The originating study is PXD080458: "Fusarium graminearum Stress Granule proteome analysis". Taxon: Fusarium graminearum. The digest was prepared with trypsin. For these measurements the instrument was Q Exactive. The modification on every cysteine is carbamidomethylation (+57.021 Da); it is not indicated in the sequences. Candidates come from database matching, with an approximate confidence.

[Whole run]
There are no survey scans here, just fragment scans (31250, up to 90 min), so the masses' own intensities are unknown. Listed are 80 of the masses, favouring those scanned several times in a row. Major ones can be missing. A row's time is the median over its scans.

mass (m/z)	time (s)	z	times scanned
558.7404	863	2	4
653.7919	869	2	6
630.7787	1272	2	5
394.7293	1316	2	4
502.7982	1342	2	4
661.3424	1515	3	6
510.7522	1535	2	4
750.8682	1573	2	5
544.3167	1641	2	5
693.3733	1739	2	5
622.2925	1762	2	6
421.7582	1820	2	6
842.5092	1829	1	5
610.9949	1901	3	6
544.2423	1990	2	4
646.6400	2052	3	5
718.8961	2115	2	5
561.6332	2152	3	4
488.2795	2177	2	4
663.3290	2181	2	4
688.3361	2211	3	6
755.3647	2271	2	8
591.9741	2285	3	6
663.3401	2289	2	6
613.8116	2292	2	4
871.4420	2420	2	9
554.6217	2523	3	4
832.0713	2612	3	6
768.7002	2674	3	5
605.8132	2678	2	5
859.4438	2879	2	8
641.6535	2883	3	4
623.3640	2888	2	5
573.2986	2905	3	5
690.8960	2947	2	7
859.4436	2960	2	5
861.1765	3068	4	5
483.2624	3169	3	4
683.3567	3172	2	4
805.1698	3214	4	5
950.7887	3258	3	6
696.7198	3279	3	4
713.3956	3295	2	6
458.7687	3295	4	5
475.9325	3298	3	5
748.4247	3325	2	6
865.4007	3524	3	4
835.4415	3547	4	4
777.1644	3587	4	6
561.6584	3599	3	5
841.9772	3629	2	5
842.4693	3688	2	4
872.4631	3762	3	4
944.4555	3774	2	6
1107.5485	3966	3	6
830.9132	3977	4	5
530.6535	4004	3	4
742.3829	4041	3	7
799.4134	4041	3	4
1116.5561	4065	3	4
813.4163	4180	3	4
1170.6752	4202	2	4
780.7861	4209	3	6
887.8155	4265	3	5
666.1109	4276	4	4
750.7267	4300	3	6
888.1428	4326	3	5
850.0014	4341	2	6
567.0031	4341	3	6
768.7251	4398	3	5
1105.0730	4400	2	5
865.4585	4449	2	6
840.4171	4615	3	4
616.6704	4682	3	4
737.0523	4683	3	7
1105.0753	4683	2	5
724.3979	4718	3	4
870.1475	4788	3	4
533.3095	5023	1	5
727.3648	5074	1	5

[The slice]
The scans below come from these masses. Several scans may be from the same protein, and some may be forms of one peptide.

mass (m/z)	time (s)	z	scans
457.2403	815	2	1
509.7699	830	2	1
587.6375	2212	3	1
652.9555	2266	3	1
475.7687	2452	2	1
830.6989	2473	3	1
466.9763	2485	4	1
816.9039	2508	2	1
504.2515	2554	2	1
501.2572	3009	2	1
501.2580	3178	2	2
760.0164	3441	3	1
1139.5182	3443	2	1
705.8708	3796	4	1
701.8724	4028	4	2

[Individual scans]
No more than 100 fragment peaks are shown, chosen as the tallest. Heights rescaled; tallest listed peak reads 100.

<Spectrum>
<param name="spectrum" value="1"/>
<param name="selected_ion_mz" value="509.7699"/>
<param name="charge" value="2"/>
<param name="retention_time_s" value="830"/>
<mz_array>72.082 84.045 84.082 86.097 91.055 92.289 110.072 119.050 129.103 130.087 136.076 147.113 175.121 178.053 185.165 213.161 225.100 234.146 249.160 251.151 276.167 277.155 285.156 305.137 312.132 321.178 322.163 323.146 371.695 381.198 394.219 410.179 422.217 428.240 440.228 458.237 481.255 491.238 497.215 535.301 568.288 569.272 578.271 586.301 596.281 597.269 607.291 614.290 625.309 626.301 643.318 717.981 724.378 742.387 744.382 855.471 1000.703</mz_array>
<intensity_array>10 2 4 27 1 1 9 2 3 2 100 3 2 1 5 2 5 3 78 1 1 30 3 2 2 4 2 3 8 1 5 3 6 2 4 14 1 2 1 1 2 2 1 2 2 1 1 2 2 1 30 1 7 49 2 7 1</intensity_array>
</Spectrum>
Fragment matches:
147.11,y1 +K
234.15,y2 +S
321.18,y3 +S
458.24,y4 +H
586.30,y5 +Q
643.32,y6 +G
322.16,y6++
742.39,y7 +V
371.70,y7++
855.47,y8 +L
428.24,y8++
277.16,b2 +YL
129.10,y1-H2O
130.09,y1-NH3
440.23,y4-H2O
568.29,y5-H2O
569.27,y5-NH3
625.31,y6-H2O
724.38,y7-H2O
249.16,a2
185.17,int LV-CO
213.16,int LV
225.10,int HS
285.16,int VGQ
312.13,int HSS
323.15,int GQH
410.18,int GQHS
422.22,int VGQH
72.08,immonium V
84.05,immonium Q-NH3
84.08,immonium K-NH3
86.10,immonium L/I
110.07,immonium H
136.08,immonium Y
Candidate peptides:
* YLVGQHSSK	high

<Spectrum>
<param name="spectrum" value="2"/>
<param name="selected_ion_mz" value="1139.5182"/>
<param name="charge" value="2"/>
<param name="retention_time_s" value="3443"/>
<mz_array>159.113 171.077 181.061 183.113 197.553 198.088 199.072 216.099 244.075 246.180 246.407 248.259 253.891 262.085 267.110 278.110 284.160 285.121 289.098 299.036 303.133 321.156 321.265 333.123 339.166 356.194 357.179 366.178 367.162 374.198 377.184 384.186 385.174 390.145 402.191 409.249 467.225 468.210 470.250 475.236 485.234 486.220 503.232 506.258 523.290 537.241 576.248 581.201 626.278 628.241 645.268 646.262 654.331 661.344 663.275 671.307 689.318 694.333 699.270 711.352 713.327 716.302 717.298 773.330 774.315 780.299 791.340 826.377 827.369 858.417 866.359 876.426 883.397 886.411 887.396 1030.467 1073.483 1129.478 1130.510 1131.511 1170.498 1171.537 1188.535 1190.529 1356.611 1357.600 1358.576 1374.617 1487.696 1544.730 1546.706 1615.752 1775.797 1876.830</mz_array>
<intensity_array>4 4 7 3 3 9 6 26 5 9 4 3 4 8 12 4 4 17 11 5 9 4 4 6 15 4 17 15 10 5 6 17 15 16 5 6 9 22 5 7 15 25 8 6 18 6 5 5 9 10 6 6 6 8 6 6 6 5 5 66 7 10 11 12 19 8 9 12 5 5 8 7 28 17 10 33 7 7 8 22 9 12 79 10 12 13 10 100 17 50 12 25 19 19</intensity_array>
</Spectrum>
Fragment matches:
246.18,y2 +VK
409.25,y3 +Y
523.29,y4 +N
654.33,y5 +M
711.35,y6 +G
826.38,y7 +D
883.40,y8 +G
1030.47,y9 +F
1131.51,y10 +T
1188.54,y11 +G
1374.62,y12 +W
1487.70,y13 +I
1544.73,y14 +G
1615.75,y15 +A
1775.80,y16 +C
1876.83,y17 +T
216.10,b2 +QS
303.13,b3 +S
402.19,b4 +V
663.28,b6 +TC
791.34,b8 +AG
506.26,y4-NH3
694.33,y6-NH3
866.36,y8-NH3
1356.61,y12-H2O
1357.60,y12-NH3
198.09,b2-H2O
199.07,b2-NH3
285.12,b3-H2O
384.19,b4-H2O
385.17,b4-NH3
485.23,b5-H2O
486.22,b5-NH3
645.27,b6-H2O
646.26,b6-NH3
716.30,b7-H2O
717.30,b7-NH3
773.33,b8-H2O
774.32,b8-NH3
886.41,b9-H2O
887.40,b9-NH3
1073.48,b10-NH3
1130.51,precursor-H2O++
244.08,int TC-H2O
262.09,int TC
289.10,int CAG
333.12,int TCA
377.18,int NYV
390.15,int TCAG
Candidate peptides:
* QSSVTCAGIWGTFGDGMNYVK	high

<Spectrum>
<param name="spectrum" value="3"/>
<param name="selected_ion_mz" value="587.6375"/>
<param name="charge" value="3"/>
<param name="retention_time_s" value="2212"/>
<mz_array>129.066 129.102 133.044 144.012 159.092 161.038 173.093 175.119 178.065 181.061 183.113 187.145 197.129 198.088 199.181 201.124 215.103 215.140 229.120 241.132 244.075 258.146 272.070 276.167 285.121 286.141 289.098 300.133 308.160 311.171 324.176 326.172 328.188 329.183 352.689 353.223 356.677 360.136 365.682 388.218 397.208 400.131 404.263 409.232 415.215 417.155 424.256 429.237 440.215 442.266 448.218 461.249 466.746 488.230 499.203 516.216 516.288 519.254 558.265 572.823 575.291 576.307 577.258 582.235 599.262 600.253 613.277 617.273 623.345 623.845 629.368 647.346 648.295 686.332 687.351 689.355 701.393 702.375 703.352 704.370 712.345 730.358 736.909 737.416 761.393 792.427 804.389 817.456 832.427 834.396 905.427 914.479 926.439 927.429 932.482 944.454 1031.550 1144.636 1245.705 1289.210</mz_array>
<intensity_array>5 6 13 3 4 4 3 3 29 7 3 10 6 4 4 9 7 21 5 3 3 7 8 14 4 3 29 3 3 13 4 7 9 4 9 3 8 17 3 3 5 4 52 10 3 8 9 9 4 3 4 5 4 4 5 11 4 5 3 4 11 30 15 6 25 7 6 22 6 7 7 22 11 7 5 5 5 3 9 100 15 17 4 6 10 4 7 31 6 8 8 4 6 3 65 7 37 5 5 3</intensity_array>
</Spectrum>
Fragment matches:
404.26,y3 +TRK
576.31,y5 +GD
647.35,y6 +A
324.18,y6++
704.37,y7 +G
352.69,y7++
817.46,y8 +L
409.23,y8++
932.48,y9 +D
466.75,y9++
1031.55,y10 +V
1144.64,y11 +I
572.82,y11++
623.35,y12++ +T
701.39,y14++ +GV
736.91,y15++ +A
289.10,b2 +CQ
360.14,b3 +A
417.16,b4 +G
617.27,b6 +VT
730.36,b7 +I
944.45,b9 +VD
129.10,y1-H2O
687.35,y7-NH3
914.48,y9-H2O
792.43,y16-NH3++
272.07,b2-NH3
400.13,b4-NH3
499.20,b5-NH3
599.26,b6-H2O
712.35,b7-H2O
926.44,b9-H2O
927.43,b9-NH3
133.04,a1
129.07,int AG
183.11,int VT-H2O
187.15,int TI-CO
197.13,int TI-H2O
201.12,int VT
215.10,int VD
215.14,int TI
229.12,int DL
258.15,int GVT
286.14,int DLG
328.19,int IVD
329.18,int AGVT
429.24,int TIVD
623.85,y12++ M+1
737.42,y15++ M+1
Candidate peptides:
* CQAGVTIVDLGAGDTRK	high

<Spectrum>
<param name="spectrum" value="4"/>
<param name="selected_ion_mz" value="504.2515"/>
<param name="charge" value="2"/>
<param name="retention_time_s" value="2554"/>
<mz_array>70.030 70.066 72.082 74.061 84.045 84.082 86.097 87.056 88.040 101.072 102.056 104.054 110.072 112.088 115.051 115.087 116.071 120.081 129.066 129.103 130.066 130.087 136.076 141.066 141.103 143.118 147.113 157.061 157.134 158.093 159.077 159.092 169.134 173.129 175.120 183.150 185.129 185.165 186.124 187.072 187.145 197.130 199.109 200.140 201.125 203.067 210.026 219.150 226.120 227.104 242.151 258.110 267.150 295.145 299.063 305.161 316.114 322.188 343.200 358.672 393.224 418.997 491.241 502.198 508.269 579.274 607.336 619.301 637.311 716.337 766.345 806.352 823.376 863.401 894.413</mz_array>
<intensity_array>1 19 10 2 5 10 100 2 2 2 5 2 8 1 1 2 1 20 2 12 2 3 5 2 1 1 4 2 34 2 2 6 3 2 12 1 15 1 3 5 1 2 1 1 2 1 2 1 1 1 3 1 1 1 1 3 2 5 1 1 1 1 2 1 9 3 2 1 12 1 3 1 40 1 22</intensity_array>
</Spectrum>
Fragment matches:
175.12,y1 +R
322.19,y2 +F
508.27,y3 +W
637.31,y4 +E
823.38,y6 +GE
894.41,y7 +A
185.13,b2 +LA
242.15,b3 +G
158.09,y1-NH3
305.16,y2-NH3
491.24,y3-NH3
619.30,y4-H2O
806.35,y6-NH3
157.13,a2
101.07,int AG-CO
129.07,int AG
159.08,int GE-CO
187.07,int GE
258.11,int AGE
316.11,int GEE
502.20,int GEEW
84.05,immonium E-H2O
86.10,immonium L/I
102.06,immonium E
112.09,immonium R-NH3
120.08,immonium F
159.09,immonium W
Candidate peptides:
* LAGEEWFR	high

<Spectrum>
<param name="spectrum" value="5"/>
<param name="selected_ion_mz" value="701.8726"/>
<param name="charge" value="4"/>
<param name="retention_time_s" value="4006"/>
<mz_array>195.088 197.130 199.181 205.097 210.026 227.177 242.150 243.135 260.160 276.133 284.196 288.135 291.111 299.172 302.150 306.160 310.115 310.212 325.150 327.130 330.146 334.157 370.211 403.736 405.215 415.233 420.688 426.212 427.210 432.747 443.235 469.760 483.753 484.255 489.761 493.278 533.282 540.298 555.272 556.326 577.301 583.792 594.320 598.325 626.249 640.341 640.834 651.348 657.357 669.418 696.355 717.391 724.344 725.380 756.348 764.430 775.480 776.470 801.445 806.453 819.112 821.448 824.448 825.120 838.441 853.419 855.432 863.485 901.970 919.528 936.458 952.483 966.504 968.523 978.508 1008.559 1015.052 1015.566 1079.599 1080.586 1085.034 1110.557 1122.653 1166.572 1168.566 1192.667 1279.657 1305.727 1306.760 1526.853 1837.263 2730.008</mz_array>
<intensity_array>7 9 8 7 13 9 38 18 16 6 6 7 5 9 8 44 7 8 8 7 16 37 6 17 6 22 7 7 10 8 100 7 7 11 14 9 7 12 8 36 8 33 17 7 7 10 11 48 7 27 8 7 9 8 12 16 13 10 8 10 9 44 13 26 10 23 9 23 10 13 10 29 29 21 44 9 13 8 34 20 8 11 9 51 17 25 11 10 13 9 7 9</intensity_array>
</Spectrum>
Fragment matches:
443.24,y4
556.33,y5 +L
669.42,y6 +I
806.45,y7 +H
403.74,y7++
863.49,y8 +G
978.51,y9 +D
489.76,y9++
555.27,y10++ +M
1166.57,y11 +G
583.79,y11++
1279.66,y12 +I
640.34,y12++
540.30,y15+++ +LLL
824.45,y23+++
334.16,b2 +FW
426.21,y4-NH3
801.45,y15-NH3++
1168.57,b10-H2O
306.16,a2
284.20,int LIG
310.12,int DGH
327.13,int PND
Candidate peptides:
* FWADALRPNDLLLIGMDGHILPGNR	fairly high

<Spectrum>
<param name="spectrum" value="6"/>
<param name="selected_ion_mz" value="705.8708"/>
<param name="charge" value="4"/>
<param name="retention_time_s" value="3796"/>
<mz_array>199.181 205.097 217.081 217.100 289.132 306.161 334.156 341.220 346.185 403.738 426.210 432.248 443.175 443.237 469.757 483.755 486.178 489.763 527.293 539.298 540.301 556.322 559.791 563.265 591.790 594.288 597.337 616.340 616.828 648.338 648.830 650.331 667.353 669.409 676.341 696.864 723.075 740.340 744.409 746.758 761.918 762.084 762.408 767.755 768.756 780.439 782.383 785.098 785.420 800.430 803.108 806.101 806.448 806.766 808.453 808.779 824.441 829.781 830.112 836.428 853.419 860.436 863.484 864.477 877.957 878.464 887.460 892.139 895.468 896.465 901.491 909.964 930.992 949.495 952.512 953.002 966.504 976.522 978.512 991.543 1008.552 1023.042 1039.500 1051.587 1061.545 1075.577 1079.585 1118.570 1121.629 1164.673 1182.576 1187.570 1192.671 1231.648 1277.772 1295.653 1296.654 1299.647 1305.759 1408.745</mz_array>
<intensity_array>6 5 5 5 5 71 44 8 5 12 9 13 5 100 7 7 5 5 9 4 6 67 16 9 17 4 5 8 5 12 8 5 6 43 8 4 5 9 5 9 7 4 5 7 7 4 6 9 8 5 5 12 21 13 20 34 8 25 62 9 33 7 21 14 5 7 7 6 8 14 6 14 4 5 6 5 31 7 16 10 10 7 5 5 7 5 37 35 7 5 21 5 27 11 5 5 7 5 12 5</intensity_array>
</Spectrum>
Against scan 5, this peptide measures about 15.99 Da heavier. Recurring here: scan 5's b2, y4, y5, y6, y7++, y8, y9 and y9++. Moved by the same mass, divided by the ion's charge: scan 5's y11 to 1182.58, y11++ to 591.79, y12 to 1295.65, y12++ to 648.34, y23+++ to 829.78.
Fragment matches:
346.19,y3 +GNR
443.24,y4 +P
556.32,y5 +L
669.41,y6 +I
403.74,y7++ +H
863.48,y8 +G
432.25,y8++
978.51,y9 +D
489.76,y9++
1182.58,y11 +GM[Oxidation]
591.79,y11++
1295.65,y12 +I
648.34,y12++
1408.75,y13 +L
767.76,y21+++
806.10,y22+++ +D
829.78,y23+++ +A
334.16,b2 +FW
860.44,b7
1299.65,b11
650.33,b11++
426.21,y4-NH3
539.30,y5-NH3
1118.57,y11-CH4SO
559.79,y11-CH4SO++
306.16,a2
830.11,y23+++ M+1
1296.65,y12 M+1
Candidate peptides:
* FWADALRPNDLLLIGM[Oxidation]DGHILPGNR	high

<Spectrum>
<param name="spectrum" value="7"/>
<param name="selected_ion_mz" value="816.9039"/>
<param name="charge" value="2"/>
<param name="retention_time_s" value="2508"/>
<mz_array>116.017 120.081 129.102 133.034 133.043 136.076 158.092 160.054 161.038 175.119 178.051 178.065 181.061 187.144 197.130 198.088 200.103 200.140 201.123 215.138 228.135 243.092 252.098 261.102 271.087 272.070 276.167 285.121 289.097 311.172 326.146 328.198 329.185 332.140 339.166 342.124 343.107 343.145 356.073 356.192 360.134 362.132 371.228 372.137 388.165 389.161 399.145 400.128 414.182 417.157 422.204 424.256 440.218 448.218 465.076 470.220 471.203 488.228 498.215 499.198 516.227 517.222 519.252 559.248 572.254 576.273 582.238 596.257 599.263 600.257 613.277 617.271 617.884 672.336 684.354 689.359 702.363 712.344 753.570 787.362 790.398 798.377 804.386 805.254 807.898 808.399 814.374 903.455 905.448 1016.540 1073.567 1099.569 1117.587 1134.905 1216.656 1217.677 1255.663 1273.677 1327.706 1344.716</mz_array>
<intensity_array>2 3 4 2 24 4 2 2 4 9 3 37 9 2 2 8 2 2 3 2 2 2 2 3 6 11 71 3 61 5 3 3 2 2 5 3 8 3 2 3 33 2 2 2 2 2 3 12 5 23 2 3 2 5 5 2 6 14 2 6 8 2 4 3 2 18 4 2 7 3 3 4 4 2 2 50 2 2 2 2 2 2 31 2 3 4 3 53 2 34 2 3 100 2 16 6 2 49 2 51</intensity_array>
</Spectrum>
Relative to scan 3, this peptide measures about 128.10 Da lighter. Recurring here: scan 3's b2, b3, b4 and b6. Shifted by that mass: scan 3's y3 to 276.17 (y2 here), y5 to 448.22 (y4 here), y6 to 519.25 (y5 here), y7 to 576.27 (y6 here), y8 to 689.36 (y7 here).
Fragment matches:
175.12,y1 +R
276.17,y2 +T
448.22,y4 +GD
519.25,y5 +A
576.27,y6 +G
689.36,y7 +L
804.39,y8 +D
903.46,y9 +V
1016.54,y10 +I
1117.59,y11 +T
1216.66,y12 +V
1273.68,y13 +G
1344.72,y14 +A
289.10,b2 +CQ
360.13,b3 +A
417.16,b4 +G
516.23,b5 +V
617.27,b6 +T
158.09,y1-NH3
559.25,y6-NH3
672.34,y7-NH3
787.36,y8-NH3
1099.57,y11-H2O
1255.66,y13-H2O
271.09,b2-H2O
272.07,b2-NH3
342.12,b3-H2O
343.11,b3-NH3
399.15,b4-H2O
400.13,b4-NH3
498.22,b5-H2O
499.20,b5-NH3
599.26,b6-H2O
712.34,b7-H2O
133.04,a1
261.10,a2
332.14,a3
389.16,a4
488.23,a5
807.90,precursor-H2O++
808.40,precursor-NH3++
187.14,int TI-CO
197.13,int TI-H2O
200.10,int QA
201.12,int VT
215.14,int TI
228.14,int AGV
329.19,int AGVT
356.19,int QAGV
371.23,int GVTI
Candidate peptides:
* CQAGVTIVDLGAGDTR	high

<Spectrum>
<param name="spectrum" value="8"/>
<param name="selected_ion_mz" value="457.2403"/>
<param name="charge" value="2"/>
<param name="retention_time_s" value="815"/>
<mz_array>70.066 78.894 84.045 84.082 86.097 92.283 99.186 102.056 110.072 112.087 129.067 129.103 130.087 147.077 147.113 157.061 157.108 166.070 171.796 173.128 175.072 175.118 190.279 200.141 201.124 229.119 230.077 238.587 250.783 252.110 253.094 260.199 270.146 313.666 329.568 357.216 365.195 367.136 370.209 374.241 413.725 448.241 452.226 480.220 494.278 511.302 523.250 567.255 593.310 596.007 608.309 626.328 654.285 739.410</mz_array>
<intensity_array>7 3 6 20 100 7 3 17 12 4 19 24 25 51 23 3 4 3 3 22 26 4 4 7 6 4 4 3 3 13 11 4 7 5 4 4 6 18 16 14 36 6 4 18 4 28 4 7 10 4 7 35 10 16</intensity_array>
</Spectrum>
Fragment matches:
147.11,y1 +K
260.20,y2 +I
374.24,y3 +N
511.30,y4 +H
626.33,y5 +D
313.67,y5++
739.41,y6 +L
370.21,y6++
413.73,y7++ +S
175.07,b2 +SS
654.29,b6
129.10,y1-H2O
130.09,y1-NH3
357.22,y3-NH3
494.28,y4-NH3
157.06,b2-H2O
270.15,b3-H2O
147.08,a2
448.24,precursor-H2O++
173.13,int SL-CO
201.12,int SL
229.12,int LD
252.11,int HN
253.09,int DH
365.20,int HNI
367.14,int DHN
480.22,int LDHN
84.08,immonium K-NH3
86.10,immonium L/I
110.07,immonium H
Candidate peptides:
* SSLDHNIK	high

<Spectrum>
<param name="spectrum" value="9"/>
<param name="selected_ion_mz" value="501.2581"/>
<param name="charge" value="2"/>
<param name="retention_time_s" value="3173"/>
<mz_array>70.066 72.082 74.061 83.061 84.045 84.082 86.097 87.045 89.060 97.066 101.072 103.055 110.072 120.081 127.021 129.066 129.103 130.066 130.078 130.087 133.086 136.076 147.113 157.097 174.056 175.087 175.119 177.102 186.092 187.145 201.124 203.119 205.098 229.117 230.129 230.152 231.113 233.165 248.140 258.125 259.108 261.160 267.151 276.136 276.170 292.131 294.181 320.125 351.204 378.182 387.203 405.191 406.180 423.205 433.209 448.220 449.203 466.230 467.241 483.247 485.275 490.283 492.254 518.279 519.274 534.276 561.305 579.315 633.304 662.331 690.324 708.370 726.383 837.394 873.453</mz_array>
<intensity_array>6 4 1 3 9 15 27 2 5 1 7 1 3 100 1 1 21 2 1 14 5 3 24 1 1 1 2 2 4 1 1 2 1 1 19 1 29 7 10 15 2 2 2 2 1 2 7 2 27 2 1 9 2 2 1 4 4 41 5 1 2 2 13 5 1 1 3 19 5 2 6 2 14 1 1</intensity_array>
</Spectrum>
Fragment matches:
147.11,y1 +K
294.18,y2 +F
351.20,y3 +G
466.23,y4 +N[Deamidated]
579.32,y5 +L
726.38,y6 +F
873.45,y7 +F
276.14,b2 +QF
423.21,b3 +F
129.10,y1-H2O
130.09,y1-NH3
276.17,y2-H2O
448.22,y4-H2O
449.20,y4-NH3
258.13,b2-H2O
259.11,b2-NH3
405.19,b3-H2O
406.18,b3-NH3
518.28,b4-H2O
633.30,b5-H2O
690.32,b6-H2O
837.39,b7-H2O
101.07,a1
248.14,a2
492.25,precursor-H2O++
177.10,int GF-CO
201.12,int LN[Deamidated]-CO
205.10,int GF
229.12,int LN[Deamidated]
233.17,int FL-CO
261.16,int FL
320.13,int N[Deamidated]GF
433.21,int FLN[Deamidated]G
84.05,immonium Q-NH3
84.08,immonium K-NH3
86.10,immonium L/I
120.08,immonium F
Candidate peptides:
* QFFLN[Deamidated]GFK	high

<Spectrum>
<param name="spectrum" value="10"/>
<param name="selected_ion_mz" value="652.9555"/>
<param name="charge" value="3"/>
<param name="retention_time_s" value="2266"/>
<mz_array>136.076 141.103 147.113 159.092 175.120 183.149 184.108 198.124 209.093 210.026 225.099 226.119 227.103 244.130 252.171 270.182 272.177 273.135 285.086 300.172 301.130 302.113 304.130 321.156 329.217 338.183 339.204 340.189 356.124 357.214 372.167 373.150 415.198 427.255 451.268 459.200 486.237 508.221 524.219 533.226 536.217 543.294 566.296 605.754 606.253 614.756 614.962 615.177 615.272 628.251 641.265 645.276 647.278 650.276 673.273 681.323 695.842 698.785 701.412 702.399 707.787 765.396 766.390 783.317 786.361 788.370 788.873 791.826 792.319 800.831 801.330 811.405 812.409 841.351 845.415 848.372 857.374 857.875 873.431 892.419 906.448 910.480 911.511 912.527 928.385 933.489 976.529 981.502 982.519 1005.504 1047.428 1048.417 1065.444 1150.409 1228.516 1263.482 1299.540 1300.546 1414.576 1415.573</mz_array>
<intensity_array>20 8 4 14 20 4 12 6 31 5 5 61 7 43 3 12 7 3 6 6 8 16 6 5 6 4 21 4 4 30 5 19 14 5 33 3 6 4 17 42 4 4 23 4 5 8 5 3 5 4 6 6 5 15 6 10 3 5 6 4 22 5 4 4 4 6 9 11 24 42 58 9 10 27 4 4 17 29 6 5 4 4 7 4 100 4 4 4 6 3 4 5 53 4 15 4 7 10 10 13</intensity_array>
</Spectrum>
Fragment matches:
175.12,y1 +R
338.18,y2 +Y
451.27,y3 +L
566.30,y4 +D
681.32,y5 +D
841.35,y6 +C
928.39,y7 +S
1065.44,y8 +H
533.23,y8++
1228.52,y9 +Y
614.76,y9++
1299.54,y10 +A
650.28,y10++
1414.58,y11 +D
707.79,y11++
800.83,y12++ +W
857.37,y13++ +I
244.13,b2 +DK
357.21,b3 +I
543.29,b4 +W
892.42,b7 +DAY
321.16,y2-NH3
1047.43,y8-H2O
1048.42,y8-NH3
524.22,y8-H2O++
605.75,y9-H2O++
641.27,y10-H2O++
698.79,y11-H2O++
791.83,y12-H2O++
792.32,y12-NH3++
848.37,y13-H2O++
226.12,b2-H2O
227.10,b2-NH3
339.20,b3-H2O
340.19,b3-NH3
329.22,a3
647.28,precursor-NH3+++
225.10,int HS
272.18,int IW-CO
273.14,int YH-CO
300.17,int IW
301.13,int YH
302.11,int WD
372.17,int AYH
373.15,int WDA
415.20,int IWD
459.20,int AYHS
486.24,int IWDA
536.22,int WDAY
136.08,immonium Y
159.09,immonium W
606.25,y9-H2O++ M+1
801.33,y12++ M+1
857.88,y13++ M+1
1300.55,y10 M+1
1415.57,y11 M+1
Candidate peptides:
* DKIWDAYHSCDDLYR	high

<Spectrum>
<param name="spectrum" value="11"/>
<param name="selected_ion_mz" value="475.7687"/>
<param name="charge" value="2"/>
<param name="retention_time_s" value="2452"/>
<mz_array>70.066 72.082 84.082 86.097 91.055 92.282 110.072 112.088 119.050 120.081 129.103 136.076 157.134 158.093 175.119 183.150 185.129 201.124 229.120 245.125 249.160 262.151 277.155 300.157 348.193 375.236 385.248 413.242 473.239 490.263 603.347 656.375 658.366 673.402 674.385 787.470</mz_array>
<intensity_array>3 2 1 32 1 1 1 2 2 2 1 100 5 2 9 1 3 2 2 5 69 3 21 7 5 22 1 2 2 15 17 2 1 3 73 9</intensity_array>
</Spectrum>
Fragment matches:
175.12,y1 +R
262.15,y2 +S
375.24,y3 +I
490.26,y4 +D
603.35,y5 +L
674.39,y6 +A
787.47,y7 +L
277.16,b2 +YL
348.19,b3 +A
158.09,y1-NH3
245.13,y2-NH3
473.24,y4-NH3
656.38,y6-H2O
249.16,a2
157.13,int LA-CO
185.13,int LA
201.12,int IS
229.12,int LD
300.16,int ALD
413.24,int LALD
86.10,immonium L/I
112.09,immonium R-NH3
136.08,immonium Y
Candidate peptides:
* YLALDISR	high

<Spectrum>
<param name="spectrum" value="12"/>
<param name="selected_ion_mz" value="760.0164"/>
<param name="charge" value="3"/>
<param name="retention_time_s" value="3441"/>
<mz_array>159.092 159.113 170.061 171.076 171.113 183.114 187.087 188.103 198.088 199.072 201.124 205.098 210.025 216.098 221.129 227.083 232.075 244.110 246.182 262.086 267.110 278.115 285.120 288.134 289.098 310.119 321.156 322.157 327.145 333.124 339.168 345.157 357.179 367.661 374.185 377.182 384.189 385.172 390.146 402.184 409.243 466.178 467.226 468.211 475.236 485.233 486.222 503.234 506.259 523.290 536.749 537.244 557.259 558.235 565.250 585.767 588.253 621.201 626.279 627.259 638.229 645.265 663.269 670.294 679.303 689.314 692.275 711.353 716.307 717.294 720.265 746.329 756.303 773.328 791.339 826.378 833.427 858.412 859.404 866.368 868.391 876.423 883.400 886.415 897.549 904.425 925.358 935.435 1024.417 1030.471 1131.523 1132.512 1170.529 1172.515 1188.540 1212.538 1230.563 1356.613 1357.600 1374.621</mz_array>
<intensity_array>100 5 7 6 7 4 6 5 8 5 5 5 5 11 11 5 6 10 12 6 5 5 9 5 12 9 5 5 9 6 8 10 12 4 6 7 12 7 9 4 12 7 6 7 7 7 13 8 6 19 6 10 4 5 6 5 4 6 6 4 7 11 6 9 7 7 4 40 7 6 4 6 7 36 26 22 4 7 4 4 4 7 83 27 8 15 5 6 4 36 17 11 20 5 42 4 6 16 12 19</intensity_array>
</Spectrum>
The same neutral mass as scan 2, in a different charge state and at about the same time. Recurring here: that scan's y4, y6, y7, y8, y9, y10, y11 and y12.
Fragment matches:
246.18,y2 +VK
409.24,y3 +Y
523.29,y4 +N
711.35,y6 +GM
826.38,y7 +D
883.40,y8 +G
1030.47,y9 +F
1131.52,y10 +T
1188.54,y11 +G
1374.62,y12 +W
216.10,b2 +QS
791.34,b8
904.43,b9 +I
506.26,y4-NH3
866.37,y8-NH3
557.26,y10-H2O++
1170.53,y11-H2O
585.77,y11-H2O++
1356.61,y12-H2O
1357.60,y12-NH3
679.30,y12-NH3++
198.09,b2-H2O
199.07,b2-NH3
285.12,b3-H2O
384.19,b4-H2O
385.17,b4-NH3
485.23,b5-H2O
486.22,b5-NH3
645.27,b6-H2O
716.31,b7-H2O
717.29,b7-NH3
773.33,b8-H2O
886.42,b9-H2O
1230.56,b12-H2O
188.10,a2
876.42,a9
171.11,int GI
183.11,int VT-H2O
201.12,int VT
205.10,int FG
232.08,int CA
244.11,int WG
262.09,int TC
278.12,int NY
289.10,int CAG
327.15,int WGT-H2O
333.12,int TCA
345.16,int WGT
377.18,int NYV
390.15,int TCAG
402.18,int CAGI
466.18,int GMNY
159.09,immonium W
Candidate peptides:
* QSSVTCAGIWGTFGDGMNYVK	high

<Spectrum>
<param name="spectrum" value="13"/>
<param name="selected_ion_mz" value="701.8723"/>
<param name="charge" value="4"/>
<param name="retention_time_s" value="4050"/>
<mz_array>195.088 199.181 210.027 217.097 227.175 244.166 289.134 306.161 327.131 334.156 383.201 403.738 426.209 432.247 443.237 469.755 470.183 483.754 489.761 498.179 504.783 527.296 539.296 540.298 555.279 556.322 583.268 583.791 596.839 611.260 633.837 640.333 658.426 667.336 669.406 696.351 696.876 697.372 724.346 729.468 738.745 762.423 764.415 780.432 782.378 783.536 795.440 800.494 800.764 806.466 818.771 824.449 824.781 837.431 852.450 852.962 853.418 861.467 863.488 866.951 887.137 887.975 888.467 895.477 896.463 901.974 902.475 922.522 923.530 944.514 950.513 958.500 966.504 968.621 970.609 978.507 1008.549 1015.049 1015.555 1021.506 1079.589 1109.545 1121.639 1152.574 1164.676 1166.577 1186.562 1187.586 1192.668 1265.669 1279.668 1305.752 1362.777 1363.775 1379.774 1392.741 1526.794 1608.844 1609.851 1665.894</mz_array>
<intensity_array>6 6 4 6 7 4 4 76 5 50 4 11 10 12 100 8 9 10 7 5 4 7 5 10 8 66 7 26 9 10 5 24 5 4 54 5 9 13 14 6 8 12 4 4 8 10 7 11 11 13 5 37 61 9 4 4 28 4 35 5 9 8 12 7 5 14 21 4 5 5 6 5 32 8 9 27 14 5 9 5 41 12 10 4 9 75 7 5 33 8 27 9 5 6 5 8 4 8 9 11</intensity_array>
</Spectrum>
Same precursor as scan 5. The peaks in common include scan 5's y9, y9++, y10++, y11, y11++, y12, y12++ and y23+++.
Fragment matches:
443.24,y4
556.32,y5 +L
669.41,y6 +I
806.47,y7 +H
403.74,y7++
863.49,y8 +G
432.25,y8++
978.51,y9 +D
489.76,y9++
1109.55,y10 +M
555.28,y10++
1166.58,y11 +G
583.79,y11++
1279.67,y12 +I
640.33,y12++
1392.74,y13 +L
696.88,y13++
738.75,y20+++
762.42,y21+++ +A
800.76,y22+++ +D
824.45,y23+++ +A
334.16,b2 +FW
1186.56,b10
426.21,y4-NH3
539.30,y5-NH3
306.16,a2
697.37,precursor-H2O++++
195.09,int GH
199.18,int LL-CO
227.18,int LL
327.13,int PND
824.78,y23+++ M+1
Candidate peptides:
* FWADALRPNDLLLIGMDGHILPGNR	high

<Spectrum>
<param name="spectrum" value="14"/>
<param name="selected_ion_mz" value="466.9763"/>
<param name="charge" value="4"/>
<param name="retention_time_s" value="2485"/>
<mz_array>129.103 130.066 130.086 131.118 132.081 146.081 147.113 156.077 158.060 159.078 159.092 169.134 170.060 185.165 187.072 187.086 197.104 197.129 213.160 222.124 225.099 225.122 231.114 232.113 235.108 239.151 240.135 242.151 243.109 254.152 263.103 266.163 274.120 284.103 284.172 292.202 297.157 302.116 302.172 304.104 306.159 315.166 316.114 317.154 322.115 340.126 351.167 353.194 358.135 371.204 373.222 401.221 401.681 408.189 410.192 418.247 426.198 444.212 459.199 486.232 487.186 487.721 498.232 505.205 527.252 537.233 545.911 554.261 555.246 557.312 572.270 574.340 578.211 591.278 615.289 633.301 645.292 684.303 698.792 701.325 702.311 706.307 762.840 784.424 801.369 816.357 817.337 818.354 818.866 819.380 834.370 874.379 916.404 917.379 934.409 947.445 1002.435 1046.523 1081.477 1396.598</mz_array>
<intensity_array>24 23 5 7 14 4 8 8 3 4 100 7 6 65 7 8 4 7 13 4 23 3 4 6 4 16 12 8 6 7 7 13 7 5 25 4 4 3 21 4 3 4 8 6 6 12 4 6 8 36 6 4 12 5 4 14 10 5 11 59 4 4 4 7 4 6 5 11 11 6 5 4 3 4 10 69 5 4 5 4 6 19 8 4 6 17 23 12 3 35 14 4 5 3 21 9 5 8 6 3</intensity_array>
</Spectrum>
Fragment matches:
147.11,y1 +K
284.17,y2 +H
371.20,y3 +S
486.23,y4 +D
633.30,y5 +F
317.15,y5++
819.38,y6 +W
410.19,y6++
934.41,y7 +D
1081.48,y8 +F
698.79,y11++ +GEE
762.84,y12++ +K
213.16,b2 +VI
784.42,b7
1046.52,b9 +FD
129.10,y1-H2O
130.09,y1-NH3
266.16,y2-H2O
353.19,y3-H2O
235.11,y4-NH3++
615.29,y5-H2O
801.37,y6-H2O
401.68,y6-NH3++
916.40,y7-H2O
917.38,y7-NH3
459.20,y7-NH3++
818.35,y13-NH3++
185.17,a2
159.08,int GE-CO
187.07,int GE
197.10,int SH-CO
225.10,int SH
242.15,int IQ
263.10,int FD
274.12,int DW-CO
297.16,int KGE-H2O
302.12,int DW
315.17,int KGE
316.11,int GEE
322.12,int DSH-H2O
340.13,int DSH
444.21,int KGEE
159.09,immonium W
Candidate peptides:
* VIQKGEEFDWFDSHK	high

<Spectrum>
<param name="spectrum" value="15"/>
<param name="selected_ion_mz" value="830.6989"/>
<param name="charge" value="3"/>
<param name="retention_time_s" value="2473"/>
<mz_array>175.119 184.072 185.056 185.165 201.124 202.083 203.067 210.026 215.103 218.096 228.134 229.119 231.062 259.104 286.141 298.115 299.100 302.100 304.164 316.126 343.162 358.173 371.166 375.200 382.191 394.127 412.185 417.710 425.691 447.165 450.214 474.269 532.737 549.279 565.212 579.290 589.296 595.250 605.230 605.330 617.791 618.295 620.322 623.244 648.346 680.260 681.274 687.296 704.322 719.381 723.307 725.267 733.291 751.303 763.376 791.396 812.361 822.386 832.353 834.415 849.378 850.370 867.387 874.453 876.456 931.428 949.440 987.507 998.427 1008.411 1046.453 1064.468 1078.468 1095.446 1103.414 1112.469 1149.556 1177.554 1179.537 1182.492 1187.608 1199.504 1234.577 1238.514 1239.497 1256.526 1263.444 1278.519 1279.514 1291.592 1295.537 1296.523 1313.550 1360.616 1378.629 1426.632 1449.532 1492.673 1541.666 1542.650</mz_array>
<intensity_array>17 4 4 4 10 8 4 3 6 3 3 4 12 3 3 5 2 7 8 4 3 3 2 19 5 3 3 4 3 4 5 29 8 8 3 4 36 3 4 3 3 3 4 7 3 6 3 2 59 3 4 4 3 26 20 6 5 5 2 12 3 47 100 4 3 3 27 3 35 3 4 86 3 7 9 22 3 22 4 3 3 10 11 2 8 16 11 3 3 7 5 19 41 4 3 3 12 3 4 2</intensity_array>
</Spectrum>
Fragment matches:
175.12,y1 +R
304.16,y2 +E
375.20,y3 +A
474.27,y4 +V
589.30,y5 +D
704.32,y6 +D
867.39,y7 +Y
998.43,y8 +M
1112.47,y9 +N
1199.50,y10 +S
1256.53,y11 +G
1313.55,y12 +G
1426.63,y13 +I
1541.67,y14 +D
231.06,b2 +DD
302.10,b3 +A
623.24,b6 +PSH
680.26,b7 +G
751.30,b8 +A
850.37,b9 +V
425.69,b9++
949.44,b10 +V
1064.47,b11 +D
532.74,b11++
1177.55,b12 +I
1234.58,b13 +G
617.79,b13++
1291.59,b14 +G
1378.63,b15 +S
1492.67,b16 +N
812.36,b17++ +M
358.17,y3-NH3
687.30,y6-NH3
849.38,y7-H2O
1095.45,y9-NH3
1238.51,y11-H2O
1239.50,y11-NH3
1295.54,y12-H2O
1296.52,y12-NH3
605.23,b6-H2O
733.29,b8-H2O
832.35,b9-H2O
931.43,b10-H2O
1360.62,b15-H2O
203.07,a2
595.25,a6
723.31,a8
1149.56,a12
184.07,int SN-H2O
201.12,int DI-CO
202.08,int SN
215.10,int VD
228.13,int GAV
229.12,int DI
259.10,int GSN
286.14,int DIG
316.13,int GGSN
343.16,int DIGG
394.13,int YDD
450.21,int PSHGA
549.28,int PSHGAV
618.30,b13++ M+1
Candidate peptides:
* DDAPSHGAVVDIGGSNMYDDVAER	high

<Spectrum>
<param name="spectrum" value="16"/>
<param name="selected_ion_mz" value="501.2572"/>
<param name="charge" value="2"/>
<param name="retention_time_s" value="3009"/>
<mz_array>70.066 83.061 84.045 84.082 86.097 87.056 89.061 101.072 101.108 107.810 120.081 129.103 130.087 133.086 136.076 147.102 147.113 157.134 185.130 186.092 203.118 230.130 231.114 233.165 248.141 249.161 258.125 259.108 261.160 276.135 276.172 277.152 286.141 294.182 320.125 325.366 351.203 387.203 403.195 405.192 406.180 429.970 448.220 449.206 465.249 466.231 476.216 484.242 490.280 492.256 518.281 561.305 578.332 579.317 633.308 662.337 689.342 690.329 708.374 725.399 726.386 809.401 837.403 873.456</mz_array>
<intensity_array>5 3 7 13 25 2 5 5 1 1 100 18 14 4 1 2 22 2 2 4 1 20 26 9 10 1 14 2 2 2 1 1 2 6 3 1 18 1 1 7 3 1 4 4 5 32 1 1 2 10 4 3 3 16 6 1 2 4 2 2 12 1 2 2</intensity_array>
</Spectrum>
The same precursor as scan 9, but 3 min earlier. Recurring here: scan 9's b2, y1, y2, y3, y4, y5, y6 and y7.
Fragment matches:
147.11,y1 +K
294.18,y2 +F
351.20,y3 +G
466.23,y4 +N[Deamidated]
579.32,y5 +L
726.39,y6 +F
873.46,y7 +F
276.14,b2 +QF
129.10,y1-H2O
130.09,y1-NH3
276.17,y2-H2O
448.22,y4-H2O
449.21,y4-NH3
258.13,b2-H2O
259.11,b2-NH3
405.19,b3-H2O
406.18,b3-NH3
518.28,b4-H2O
633.31,b5-H2O
690.33,b6-H2O
837.40,b7-H2O
101.07,a1
248.14,a2
492.26,precursor-H2O++
233.17,int FL-CO
261.16,int FL
286.14,int LN[Deamidated]G
320.13,int N[Deamidated]GF
84.05,immonium Q-NH3
84.08,immonium K-NH3
86.10,immonium L/I
101.11,immonium K
120.08,immonium F
Candidate peptides:
* QFFLN[Deamidated]GFK	high

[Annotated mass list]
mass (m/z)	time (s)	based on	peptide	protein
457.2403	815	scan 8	SSLDHNIK	4-dimethylallyltryptophan N-methyltransferase (I1RW07)
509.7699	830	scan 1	YLVGQHSSK	4-dimethylallyltryptophan N-methyltransferase (I1RW07)
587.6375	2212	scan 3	CQAGVTIVDLGAGDTRK	4-dimethylallyltryptophan N-methyltransferase (I1RW07)
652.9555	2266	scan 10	DKIWDAYHSCDDLYR	4-dimethylallyltryptophan N-methyltransferase (I1RW07)
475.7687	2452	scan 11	YLALDISR	4-dimethylallyltryptophan N-methyltransferase (I1RW07)
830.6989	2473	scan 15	DDAPSHGAVVDIGGSNMYDDVAER	4-dimethylallyltryptophan N-methyltransferase (I1RW07)
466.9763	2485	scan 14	VIQKGEEFDWFDSHK	4-dimethylallyltryptophan N-methyltransferase (I1RW07)
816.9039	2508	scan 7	CQAGVTIVDLGAGDTR	4-dimethylallyltryptophan N-methyltransferase (I1RW07)
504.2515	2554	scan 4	LAGEEWFR	4-dimethylallyltryptophan N-methyltransferase (I1RW07)
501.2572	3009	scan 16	QFFLN[Deamidated]GFK	4-dimethylallyltryptophan N-methyltransferase (I1RW07)
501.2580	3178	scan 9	QFFLN[Deamidated]GFK	4-dimethylallyltryptophan N-methyltransferase (I1RW07)
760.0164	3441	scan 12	QSSVTCAGIWGTFGDGMNYVK	4-dimethylallyltryptophan N-methyltransferase (I1RW07)
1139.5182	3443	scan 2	QSSVTCAGIWGTFGDGMNYVK	4-dimethylallyltryptophan N-methyltransferase (I1RW07)
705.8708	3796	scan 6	FWADALRPNDLLLIGM[Oxidation]DGHILPGNR	4-dimethylallyltryptophan N-methyltransferase (I1RW07)
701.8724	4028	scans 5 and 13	FWADALRPNDLLLIGMDGHILPGNR	4-dimethylallyltryptophan N-methyltransferase (I1RW07)

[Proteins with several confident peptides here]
- Scans 1, 2, 3, 4, 5, 6, 7, 8, 9, 10, 11, 12, 13, 14, 15 and 16: 12 peptides of 4-dimethylallyltryptophan N-methyltransferase (FG08459.1, I1RW07, Gibberella zeae). These scans cover residues 5-28, 89-105, 122-167, 196-243, 248-255 and 291-305 of its 358 residues.